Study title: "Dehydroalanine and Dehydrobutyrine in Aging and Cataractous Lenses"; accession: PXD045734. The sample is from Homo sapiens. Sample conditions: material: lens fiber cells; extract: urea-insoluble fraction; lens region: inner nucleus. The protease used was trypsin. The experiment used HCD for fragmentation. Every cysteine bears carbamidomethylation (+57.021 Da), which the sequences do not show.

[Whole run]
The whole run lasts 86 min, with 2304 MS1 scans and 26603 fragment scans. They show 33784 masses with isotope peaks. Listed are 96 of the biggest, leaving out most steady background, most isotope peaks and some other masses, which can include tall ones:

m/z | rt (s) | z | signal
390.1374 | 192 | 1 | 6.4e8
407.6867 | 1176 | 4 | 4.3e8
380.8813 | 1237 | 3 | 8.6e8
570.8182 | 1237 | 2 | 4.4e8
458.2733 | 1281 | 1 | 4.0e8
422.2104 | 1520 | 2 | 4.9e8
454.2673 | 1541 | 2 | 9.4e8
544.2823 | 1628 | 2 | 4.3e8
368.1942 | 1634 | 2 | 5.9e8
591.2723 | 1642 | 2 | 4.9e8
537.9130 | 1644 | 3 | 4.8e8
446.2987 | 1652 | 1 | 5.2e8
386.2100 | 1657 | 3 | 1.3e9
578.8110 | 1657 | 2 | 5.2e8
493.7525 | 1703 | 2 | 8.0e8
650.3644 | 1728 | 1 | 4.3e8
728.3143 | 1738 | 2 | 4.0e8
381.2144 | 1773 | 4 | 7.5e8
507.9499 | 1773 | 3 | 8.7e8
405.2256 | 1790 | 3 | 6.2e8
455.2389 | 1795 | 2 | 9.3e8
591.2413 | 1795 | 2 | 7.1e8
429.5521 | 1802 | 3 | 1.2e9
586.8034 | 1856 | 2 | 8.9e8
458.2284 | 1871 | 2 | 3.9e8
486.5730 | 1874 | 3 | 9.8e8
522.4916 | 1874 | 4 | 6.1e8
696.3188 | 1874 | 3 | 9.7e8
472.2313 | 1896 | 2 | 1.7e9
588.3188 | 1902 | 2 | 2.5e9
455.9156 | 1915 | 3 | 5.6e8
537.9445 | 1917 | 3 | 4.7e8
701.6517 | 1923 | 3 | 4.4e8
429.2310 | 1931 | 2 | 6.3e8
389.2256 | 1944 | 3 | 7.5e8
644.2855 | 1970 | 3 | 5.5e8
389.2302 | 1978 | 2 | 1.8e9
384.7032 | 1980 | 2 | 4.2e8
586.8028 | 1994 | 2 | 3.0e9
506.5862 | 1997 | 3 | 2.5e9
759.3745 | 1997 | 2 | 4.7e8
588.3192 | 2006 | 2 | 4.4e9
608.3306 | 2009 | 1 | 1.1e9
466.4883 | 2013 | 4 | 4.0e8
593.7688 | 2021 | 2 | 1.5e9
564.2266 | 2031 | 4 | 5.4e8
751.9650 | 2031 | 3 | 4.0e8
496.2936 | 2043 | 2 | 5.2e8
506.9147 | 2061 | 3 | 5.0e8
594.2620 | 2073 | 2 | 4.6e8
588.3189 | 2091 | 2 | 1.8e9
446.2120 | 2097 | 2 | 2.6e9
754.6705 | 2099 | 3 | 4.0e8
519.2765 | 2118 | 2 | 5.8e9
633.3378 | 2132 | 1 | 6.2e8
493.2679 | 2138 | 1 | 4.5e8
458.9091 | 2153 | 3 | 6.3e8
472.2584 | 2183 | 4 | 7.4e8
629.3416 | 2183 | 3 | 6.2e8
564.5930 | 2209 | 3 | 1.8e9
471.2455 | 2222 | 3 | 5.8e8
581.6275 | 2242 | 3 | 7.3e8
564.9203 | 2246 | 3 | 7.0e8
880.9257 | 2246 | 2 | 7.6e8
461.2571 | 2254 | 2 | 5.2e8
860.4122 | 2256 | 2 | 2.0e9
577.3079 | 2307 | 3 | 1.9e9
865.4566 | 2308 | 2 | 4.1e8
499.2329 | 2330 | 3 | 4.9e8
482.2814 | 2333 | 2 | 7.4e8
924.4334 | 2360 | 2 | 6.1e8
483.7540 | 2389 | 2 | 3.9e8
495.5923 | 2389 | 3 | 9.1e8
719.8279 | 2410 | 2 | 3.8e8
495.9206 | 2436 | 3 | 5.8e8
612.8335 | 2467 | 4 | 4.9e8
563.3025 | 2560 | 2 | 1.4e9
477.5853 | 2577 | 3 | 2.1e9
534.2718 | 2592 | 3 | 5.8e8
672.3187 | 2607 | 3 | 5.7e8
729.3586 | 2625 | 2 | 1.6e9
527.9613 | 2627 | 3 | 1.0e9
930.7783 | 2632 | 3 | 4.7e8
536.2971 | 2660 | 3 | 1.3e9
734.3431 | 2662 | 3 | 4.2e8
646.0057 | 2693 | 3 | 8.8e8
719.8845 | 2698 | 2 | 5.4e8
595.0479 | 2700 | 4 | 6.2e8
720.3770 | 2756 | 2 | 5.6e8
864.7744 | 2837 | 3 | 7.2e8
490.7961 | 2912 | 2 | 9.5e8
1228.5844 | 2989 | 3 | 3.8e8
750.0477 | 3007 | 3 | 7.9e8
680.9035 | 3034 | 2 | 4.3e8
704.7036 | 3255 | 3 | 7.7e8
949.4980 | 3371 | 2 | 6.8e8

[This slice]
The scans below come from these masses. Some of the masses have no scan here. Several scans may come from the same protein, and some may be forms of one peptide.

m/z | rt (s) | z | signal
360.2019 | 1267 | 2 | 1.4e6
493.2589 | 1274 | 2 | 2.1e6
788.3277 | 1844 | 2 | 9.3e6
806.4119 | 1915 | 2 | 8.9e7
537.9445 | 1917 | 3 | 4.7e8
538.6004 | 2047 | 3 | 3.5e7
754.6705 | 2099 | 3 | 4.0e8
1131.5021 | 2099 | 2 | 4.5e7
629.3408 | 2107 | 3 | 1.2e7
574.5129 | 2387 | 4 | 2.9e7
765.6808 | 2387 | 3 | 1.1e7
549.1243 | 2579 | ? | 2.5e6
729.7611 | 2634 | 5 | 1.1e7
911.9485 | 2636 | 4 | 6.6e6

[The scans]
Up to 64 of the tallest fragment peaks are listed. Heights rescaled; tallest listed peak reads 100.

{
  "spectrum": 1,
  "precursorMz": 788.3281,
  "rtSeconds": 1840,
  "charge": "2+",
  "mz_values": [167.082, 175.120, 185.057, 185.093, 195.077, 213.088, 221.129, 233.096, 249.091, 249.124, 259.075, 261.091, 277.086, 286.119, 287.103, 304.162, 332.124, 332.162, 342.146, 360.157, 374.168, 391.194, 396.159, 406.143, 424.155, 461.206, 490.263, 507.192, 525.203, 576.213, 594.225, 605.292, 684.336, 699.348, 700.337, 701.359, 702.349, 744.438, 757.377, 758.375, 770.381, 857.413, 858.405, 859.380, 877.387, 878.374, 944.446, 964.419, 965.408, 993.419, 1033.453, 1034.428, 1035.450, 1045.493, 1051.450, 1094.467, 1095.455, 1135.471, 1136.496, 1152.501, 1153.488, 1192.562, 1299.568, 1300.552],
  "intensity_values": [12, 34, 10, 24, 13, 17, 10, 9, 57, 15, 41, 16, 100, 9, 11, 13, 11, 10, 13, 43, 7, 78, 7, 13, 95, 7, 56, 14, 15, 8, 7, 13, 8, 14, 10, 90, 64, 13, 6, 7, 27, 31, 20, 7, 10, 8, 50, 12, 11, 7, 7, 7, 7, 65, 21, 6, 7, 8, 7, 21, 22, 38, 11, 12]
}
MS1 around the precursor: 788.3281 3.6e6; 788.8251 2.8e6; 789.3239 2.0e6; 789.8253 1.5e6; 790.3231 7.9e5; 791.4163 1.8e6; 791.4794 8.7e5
Interpretation: M(ox)EFTSSCP(ox)NVSER
Confidence: 55%
Lower-ranked matches: none in contention
Source protein: Beta-crystallin A3 (CRYBA1, P05813), if the peptide is right
Fragment ions: y1 (175.120); y2 (304.162); y3 (391.194); y4 (490.263); y7 (877.387); y8 (964.419); y9 (1051.450); y10 (1152.501); y11 (1299.568); b2 (277.086); b3 (424.155); b4 (525.203); y3-NH3 (374.168); y6-H2O (699.348); y7-H2O (859.380); y9-NH3 (1034.428); y10-NH3 (1135.471); b2-CH4SO (213.088); b2-H2O (259.075); b3-CH4SO (360.157); b3-H2O (406.143); b4-CH4SO (461.206); b4-H2O (507.192); b5-H2O (594.225); a2 (249.091); a3 (396.159); FT-CO internal (221.129); FT internal (249.124)

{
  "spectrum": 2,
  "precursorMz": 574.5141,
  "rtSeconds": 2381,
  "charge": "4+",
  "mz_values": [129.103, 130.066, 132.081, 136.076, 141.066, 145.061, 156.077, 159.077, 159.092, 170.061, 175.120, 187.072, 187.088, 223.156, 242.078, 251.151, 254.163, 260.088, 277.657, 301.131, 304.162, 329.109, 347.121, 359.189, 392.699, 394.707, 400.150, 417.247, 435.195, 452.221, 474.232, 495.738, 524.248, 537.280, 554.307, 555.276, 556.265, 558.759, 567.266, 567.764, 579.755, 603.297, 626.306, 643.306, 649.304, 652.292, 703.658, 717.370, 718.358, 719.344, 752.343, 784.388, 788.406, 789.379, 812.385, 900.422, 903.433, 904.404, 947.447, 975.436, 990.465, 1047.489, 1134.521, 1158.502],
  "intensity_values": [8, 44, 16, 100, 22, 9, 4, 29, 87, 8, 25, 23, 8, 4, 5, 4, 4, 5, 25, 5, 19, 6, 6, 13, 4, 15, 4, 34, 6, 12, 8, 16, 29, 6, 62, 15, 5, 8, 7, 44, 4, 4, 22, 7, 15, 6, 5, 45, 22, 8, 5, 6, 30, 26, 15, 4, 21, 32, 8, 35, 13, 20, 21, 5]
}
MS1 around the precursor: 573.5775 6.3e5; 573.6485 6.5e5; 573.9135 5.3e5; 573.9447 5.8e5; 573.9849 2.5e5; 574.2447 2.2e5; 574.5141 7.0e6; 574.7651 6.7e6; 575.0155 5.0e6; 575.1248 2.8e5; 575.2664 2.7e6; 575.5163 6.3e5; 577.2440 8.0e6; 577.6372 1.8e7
Interpretation: GEYPRWDAWSGSN(deam)AYHIER
Confidence: 99%
Lower-ranked matches: none in contention
Source protein: Beta-crystallin A3 (CRYBA1, P05813)
Fragment ions: y1 (175.120); y2 (304.162); y3 (417.247); y4 (554.307); y4^2+ (277.657); y5 (717.370); y5^2+ (359.189); y6 (788.406); y6^2+ (394.707); y7 (903.433); y7^2+ (452.221); y8 (990.465); y8^2+ (495.738); y9 (1047.489); y9^2+ (524.248); y10 (1134.521); y10^2+ (567.764); y16^3+ (649.304); y17^3+ (703.658); b2 (187.072); b5 (603.297); b7 (904.404); b8 (975.436); y4-NH3 (537.280); y10-H2O^2+ (558.759); y11-NH3^2+ (652.292); a2 (159.077); SG internal (145.061); HI-CO internal (223.156); GSN(deam)-H2O internal (242.078); HI internal (251.151); PR internal (254.163); GSN(deam) internal (260.088); YH internal (301.131); SGSN(deam) internal (347.121); PRWDA internal (626.306); PRWDAW internal (812.385); imm(Y) (136.076); imm(W) (159.092)

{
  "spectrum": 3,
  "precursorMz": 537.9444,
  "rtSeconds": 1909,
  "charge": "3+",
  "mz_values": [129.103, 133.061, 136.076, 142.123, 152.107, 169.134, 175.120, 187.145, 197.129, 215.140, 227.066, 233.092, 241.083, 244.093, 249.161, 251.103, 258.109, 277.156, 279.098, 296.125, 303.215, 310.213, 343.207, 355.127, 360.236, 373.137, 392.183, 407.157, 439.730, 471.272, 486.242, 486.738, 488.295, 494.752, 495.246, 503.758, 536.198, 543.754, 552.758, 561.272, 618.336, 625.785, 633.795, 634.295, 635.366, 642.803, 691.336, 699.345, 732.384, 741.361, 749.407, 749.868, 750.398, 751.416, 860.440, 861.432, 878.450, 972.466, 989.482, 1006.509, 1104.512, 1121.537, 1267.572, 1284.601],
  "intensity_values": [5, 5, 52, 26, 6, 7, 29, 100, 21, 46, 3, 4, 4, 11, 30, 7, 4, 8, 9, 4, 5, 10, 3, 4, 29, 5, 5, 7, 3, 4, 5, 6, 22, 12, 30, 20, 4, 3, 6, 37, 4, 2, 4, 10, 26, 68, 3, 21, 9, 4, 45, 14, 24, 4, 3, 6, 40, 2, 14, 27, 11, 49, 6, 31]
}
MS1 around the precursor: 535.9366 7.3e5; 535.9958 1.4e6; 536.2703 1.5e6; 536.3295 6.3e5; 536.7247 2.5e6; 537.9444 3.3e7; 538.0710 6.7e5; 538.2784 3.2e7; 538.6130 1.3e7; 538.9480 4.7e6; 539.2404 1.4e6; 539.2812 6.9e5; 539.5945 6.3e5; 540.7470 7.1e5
Interpretation: ITIYDQENFQGKR
Confidence: 99%
Lower-ranked matches: none in contention
Source protein: Beta-crystallin A3 (CRYBA1, P05813)
Fragment ions: y1 (175.120); y2 (303.215); y3 (360.236); y4 (488.295); y5 (635.366); y6 (749.407); y7 (878.450); y7^2+ (439.730); y8 (1006.509); y8^2+ (503.758); y9 (1121.537); y9^2+ (561.272); y10 (1284.601); y10^2+ (642.803); y11^2+ (699.345); y12^2+ (749.868); b2 (215.140); y3-NH3 (343.207); y4-NH3 (471.272); y5-NH3 (618.336); y6-NH3 (732.384); y7-H2O (860.440); y7-NH3 (861.432); y8-NH3 (989.482); y8-H2O^2+ (494.752); y8-NH3^2+ (495.246); y9-NH3 (1104.512); y9-NH3^2+ (552.758); y10-NH3 (1267.572); y10-H2O^2+ (633.795); y10-NH3^2+ (634.295); y12-NH3^2+ (741.361); b2-H2O (197.129); b3-H2O (310.213); a2 (187.145); DQ internal (244.093); IY-CO internal (249.161); YD-CO internal (251.103); QE internal (258.109); IY internal (277.156); YD internal (279.098); DQE-H2O internal (355.127); DQE internal (373.137); IYD internal (392.183); YDQ internal (407.157); YDQE internal (536.198); imm(Y) (136.076)

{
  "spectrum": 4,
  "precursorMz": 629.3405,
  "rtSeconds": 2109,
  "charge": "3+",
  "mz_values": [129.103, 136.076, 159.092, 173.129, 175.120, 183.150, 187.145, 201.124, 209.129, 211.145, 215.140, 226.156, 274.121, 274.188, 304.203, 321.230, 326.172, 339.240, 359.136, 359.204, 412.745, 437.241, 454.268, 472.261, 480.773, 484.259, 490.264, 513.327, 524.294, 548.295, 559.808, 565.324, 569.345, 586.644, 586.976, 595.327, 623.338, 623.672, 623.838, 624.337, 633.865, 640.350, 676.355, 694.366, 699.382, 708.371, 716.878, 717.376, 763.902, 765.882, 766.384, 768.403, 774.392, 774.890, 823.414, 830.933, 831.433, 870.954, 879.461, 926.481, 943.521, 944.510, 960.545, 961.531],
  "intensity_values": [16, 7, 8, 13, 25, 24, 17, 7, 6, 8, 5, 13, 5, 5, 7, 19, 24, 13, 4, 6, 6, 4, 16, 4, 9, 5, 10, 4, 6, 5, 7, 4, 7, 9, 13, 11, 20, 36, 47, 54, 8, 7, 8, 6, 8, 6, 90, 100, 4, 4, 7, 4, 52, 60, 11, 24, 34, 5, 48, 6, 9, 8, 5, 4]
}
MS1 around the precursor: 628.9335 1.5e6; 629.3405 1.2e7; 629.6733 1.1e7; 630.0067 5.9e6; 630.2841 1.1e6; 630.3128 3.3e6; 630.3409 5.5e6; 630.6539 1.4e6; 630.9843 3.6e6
Interpretation: KPIDWGAASPAVQSFRR
Confidence: 99%
Lower-ranked matches: none in contention
Source protein: Gamma-crystallin S (CRYGS, P22914)
Fragment ions: y1 (175.120); y4 (565.324); y8 (960.545); y8^2+ (480.773); y9^2+ (524.294); y10^2+ (559.808); y11^2+ (595.327); y12^2+ (623.838); y13^2+ (716.878); y14^2+ (774.392); y15^2+ (830.933); y16^2+ (879.461); y16^3+ (586.644); b2 (226.156); b3 (339.240); b4 (454.268); b5 (640.350); b7 (768.403); b9 (926.481); y4-NH3 (548.295); y5-NH3 (676.355); y8-NH3 (943.521); y8-NH3^2+ (472.261); y13-NH3^2+ (708.371); y14-NH3^2+ (765.882); y16-NH3^2+ (870.954); b2-NH3 (209.129); b3-H2O (321.230); b4-NH3 (437.241); p-H2O^3+ (623.338); p-NH3^3+ (623.672); PI-CO internal (183.150); PI internal (211.145); PID internal (326.172); DWG internal (359.136); imm(W) (159.092); y16^3+ iso1 (586.976); y12^2+ iso1 (624.337); y13^2+ iso1 (717.376); y14-NH3^2+ iso1 (766.384); y14^2+ iso1 (774.890); y15^2+ iso1 (831.433)

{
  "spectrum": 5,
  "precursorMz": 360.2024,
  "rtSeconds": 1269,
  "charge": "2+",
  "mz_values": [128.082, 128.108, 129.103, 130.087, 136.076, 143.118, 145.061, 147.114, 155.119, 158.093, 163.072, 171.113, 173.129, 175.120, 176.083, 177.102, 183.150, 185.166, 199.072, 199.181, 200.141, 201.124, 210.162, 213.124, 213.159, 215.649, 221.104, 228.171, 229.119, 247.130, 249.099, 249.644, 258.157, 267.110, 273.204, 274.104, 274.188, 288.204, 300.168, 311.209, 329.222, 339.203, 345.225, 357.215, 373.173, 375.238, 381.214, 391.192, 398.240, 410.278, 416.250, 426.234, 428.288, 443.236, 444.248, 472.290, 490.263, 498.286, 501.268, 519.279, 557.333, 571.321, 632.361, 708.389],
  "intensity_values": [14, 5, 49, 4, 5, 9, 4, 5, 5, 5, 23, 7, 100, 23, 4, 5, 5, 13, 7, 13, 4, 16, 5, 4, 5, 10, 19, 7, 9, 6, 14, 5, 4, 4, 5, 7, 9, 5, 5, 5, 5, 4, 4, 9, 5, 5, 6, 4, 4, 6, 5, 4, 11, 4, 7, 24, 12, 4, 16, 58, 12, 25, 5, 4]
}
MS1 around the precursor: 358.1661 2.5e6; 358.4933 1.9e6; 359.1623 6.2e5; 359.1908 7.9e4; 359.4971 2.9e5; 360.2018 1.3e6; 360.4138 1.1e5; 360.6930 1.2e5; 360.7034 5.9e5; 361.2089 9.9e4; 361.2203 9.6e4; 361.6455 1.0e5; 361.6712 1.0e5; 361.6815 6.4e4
Interpretation: SLKVESG
Confidence: 98%
Lower-ranked matches: none in contention
Source protein: Beta-crystallin A3 (CRYBA1, P05813)
Fragment ions: y2 (163.072); y5 (519.279); y6 (632.361); b2 (201.124); b3 (329.222); b4 (428.288); b5 (557.333); y2-H2O (145.061); y3-H2O (274.104); y4-H2O (373.173); y5-H2O (501.268); b3-H2O (311.209); b4-H2O (410.278); a2 (173.129); KVE-H2O internal (339.203); KVE internal (357.215); KVES internal (444.248)

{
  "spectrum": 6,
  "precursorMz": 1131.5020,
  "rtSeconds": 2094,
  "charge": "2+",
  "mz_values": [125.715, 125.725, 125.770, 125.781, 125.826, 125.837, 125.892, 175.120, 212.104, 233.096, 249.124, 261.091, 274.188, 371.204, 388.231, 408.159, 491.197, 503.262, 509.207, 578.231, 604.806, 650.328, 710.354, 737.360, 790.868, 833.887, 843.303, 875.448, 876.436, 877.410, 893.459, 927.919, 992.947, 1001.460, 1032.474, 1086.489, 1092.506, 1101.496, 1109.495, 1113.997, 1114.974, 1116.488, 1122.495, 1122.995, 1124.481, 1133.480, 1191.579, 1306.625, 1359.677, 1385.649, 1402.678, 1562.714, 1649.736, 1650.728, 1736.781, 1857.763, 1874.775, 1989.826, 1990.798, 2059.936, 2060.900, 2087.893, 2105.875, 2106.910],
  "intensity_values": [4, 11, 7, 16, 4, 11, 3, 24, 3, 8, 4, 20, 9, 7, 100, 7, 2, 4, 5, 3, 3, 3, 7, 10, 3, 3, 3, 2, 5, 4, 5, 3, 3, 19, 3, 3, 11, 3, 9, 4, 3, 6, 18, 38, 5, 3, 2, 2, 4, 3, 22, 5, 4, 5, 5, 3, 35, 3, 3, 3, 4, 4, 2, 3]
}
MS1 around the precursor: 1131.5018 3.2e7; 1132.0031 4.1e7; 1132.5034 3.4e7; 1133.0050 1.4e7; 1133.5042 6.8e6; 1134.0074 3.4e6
Interpretation: MEFTSSCPNVSERSFDNVR
Confidence: 99%
Lower-ranked matches: none in contention
Source protein: Beta-crystallin A3 (CRYBA1, P05813)
Fragment ions: y1 (175.120); y2 (274.188); y3 (388.231); y4 (503.262); y5 (650.328); y6 (737.360); y7 (893.459); y10^2+ (604.806); y12^2+ (710.354); y14^2+ (833.887); y15^2+ (877.410); y16^2+ (927.919); y17^2+ (1001.460); b2 (261.091); b3 (408.159); b4 (509.207); b7 (843.303); b16 (1874.775); b18 (2087.893); y3-NH3 (371.204); y7-H2O (875.448); y7-NH3 (876.436); y9-NH3 (1092.506); y10-NH3 (1191.579); y12-NH3 (1402.678); y13-NH3 (1562.714); y14-NH3 (1649.736); y15-NH3 (1736.781); y17-NH3^2+ (992.947); b4-H2O (491.197); b5-H2O (578.231); b16-NH3 (1857.763); a2 (233.096); p-H2O^2+ (1122.495); p-NH3^2+ (1122.995); PN internal (212.104); FT internal (249.124); y14-NH3 iso1 (1650.728)

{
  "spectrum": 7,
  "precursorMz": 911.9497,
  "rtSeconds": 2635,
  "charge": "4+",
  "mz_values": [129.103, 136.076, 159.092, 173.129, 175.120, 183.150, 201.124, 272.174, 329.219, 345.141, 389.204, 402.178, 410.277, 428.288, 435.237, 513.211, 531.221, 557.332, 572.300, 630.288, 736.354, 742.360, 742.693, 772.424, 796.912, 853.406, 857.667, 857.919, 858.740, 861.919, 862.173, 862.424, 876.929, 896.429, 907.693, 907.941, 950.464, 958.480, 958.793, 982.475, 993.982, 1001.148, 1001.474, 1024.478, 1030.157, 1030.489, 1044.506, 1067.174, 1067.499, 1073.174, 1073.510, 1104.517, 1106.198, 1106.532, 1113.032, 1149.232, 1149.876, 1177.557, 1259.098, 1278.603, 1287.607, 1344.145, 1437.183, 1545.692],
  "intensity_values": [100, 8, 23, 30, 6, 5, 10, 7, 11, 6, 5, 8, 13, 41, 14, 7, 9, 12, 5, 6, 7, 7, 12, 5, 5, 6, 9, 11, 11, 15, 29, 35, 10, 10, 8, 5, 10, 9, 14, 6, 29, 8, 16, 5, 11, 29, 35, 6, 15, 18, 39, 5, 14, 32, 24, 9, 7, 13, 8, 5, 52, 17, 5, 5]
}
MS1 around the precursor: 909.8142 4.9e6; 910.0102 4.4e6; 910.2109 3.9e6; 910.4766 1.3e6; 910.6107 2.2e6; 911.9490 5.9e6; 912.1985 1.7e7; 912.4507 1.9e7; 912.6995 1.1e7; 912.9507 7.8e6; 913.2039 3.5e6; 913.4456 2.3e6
Relative to scan 5, this peptide measures about 2925.38 Da heavier. Shared peaks include scan 5's b2, b3, b4 and b5.
Interpretation: SLKVESGAWIGYEHTSFCGQQFILERGEYPR
Confidence: 99%
Lower-ranked matches: none in contention
Source protein: Beta-crystallin A3 (CRYBA1, P05813)
Fragment ions: y1 (175.120); y2 (272.174); y3 (435.237); y6^2+ (389.204); y13^2+ (796.912); y14^2+ (876.929); y15^2+ (950.464); y16^2+ (993.982); y17^2+ (1044.506); y18^2+ (1113.032); y18^3+ (742.360); y19^2+ (1177.557); y20^2+ (1259.098); y21^2+ (1287.607); y21^3+ (858.740); y22^2+ (1344.145); y22^3+ (896.429); y23^2+ (1437.183); y25^3+ (1001.148); y26^3+ (1030.157); y27^3+ (1073.174); y28^3+ (1106.198); y29^4+ (861.919); b2 (201.124); b3 (329.219); b4 (428.288); b5 (557.332); b8 (772.424); y18-NH3^2+ (1104.517); y21-H2O^2+ (1278.603); b4-H2O (410.277); a2 (173.129); p-NH3^4+ (907.693); ESGA internal (345.141); SGAW internal (402.178); YEHT internal (531.221); imm(Y) (136.076); imm(W) (159.092); y18^3+ iso1 (742.693); y29^4+ iso1 (862.173); y29^4+ iso2 (862.424); p-NH3^4+ iso1 (907.941); y25^3+ iso1 (1001.474); y26^3+ iso1 (1030.489); y27^3+ iso1 (1073.510); y28^3+ iso1 (1106.532)

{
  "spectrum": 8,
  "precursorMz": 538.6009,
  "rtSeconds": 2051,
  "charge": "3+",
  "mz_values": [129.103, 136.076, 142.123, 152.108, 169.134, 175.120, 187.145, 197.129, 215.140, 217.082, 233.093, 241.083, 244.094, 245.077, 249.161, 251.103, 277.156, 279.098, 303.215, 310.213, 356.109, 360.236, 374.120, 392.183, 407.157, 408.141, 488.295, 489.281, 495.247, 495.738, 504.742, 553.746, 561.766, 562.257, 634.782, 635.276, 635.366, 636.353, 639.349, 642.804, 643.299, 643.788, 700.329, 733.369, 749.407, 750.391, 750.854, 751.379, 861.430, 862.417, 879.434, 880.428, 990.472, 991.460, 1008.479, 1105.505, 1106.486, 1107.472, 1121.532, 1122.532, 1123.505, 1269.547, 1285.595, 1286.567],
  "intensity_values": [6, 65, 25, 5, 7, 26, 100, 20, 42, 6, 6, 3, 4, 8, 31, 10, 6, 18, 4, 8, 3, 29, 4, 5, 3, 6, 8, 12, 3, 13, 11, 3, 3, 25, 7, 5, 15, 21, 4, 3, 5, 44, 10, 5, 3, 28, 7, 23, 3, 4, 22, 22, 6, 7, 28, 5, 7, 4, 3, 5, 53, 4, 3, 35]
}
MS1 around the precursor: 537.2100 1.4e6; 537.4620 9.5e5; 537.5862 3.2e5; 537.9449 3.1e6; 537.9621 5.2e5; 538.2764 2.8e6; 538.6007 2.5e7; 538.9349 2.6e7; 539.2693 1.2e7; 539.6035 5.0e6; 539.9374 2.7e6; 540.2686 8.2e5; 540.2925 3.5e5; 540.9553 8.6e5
Compared with scan 3, the neutral mass is about 1.97 Da heavier. The peaks in common include scan 3's b2, y1, y2 and y3. Moved by the same mass, divided by the ion's charge: that scan's y8 to 1008.479, y8^2+ to 504.742, y9 to 1123.505, y9^2+ to 562.257, y10 to 1286.567.
Interpretation: ITIYDQ(deam)ENFQ(deam)GKR
Confidence: 60%
Lower-ranked matches: ITIYDQ(deam)EN(deam)FQGKR 35%
Source protein: Beta-crystallin A3 (CRYBA1, P05813)
Fragment ions, taking the likeliest candidate: y1 (175.120); y2 (303.215); y3 (360.236); y4 (489.281); y5 (636.353); y6 (750.391); y7 (879.434); y8 (1008.479); y8^2+ (504.742); y9 (1123.505); y9^2+ (562.257); y10 (1286.567); y10^2+ (643.788); y11^2+ (700.329); y12^2+ (750.854); b2 (215.140); y6-NH3 (733.369); y7-H2O (861.430); y8-H2O (990.472); y8-NH3 (991.460); y8-H2O^2+ (495.738); y9-NH3 (1106.486); y9-NH3^2+ (553.746); y10-NH3 (1269.547); y10-H2O^2+ (634.782); y10-NH3^2+ (635.276); b2-H2O (197.129); b3-H2O (310.213); a2 (187.145); DQ(deam)-CO internal (217.082); EN internal (244.094); DQ(deam) internal (245.077); IY-CO internal (249.161); YD-CO internal (251.103); IY internal (277.156); YD internal (279.098); DQ(deam)E-H2O internal (356.109); DQ(deam)E internal (374.120); IYD internal (392.183); YDQ(deam) internal (408.141); imm(Y) (136.076)

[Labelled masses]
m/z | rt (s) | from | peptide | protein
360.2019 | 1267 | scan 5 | SLKVESG | CRYBA1
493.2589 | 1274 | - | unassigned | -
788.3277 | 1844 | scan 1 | M(ox)EFTSSCP(ox)NVSER (uncertain) | CRYBA1, if the peptide is right
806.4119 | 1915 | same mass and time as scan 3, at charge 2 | ITIYDQENFQGKR | CRYBA1
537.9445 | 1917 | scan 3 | ITIYDQENFQGKR | CRYBA1
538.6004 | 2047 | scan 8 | ITIYDQ(deam)ENFQ(deam)GKR (site uncertain) | CRYBA1
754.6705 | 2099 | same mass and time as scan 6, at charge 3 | MEFTSSCPNVSERSFDNVR | CRYBA1
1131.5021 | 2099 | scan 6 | MEFTSSCPNVSERSFDNVR | CRYBA1
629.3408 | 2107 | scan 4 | KPIDWGAASPAVQSFRR | CRYGS
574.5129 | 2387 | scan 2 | GEYPRWDAWSGSN(deam)AYHIER | CRYBA1
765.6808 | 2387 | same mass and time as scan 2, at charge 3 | GEYPRWDAWSGSN(deam)AYHIER | CRYBA1
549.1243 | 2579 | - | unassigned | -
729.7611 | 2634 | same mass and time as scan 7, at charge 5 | SLKVESGAWIGYEHTSFCGQQFILERGEYPR | CRYBA1
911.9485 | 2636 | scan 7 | SLKVESGAWIGYEHTSFCGQQFILERGEYPR | CRYBA1

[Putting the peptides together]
- Scans 2, 3, 5, 6, 7 and 8: 5 peptides of Beta-crystallin A3 (CRYBA1, P05813). These scans cover residues 33-109 of its 215 residues. Scan 1 may belong here too.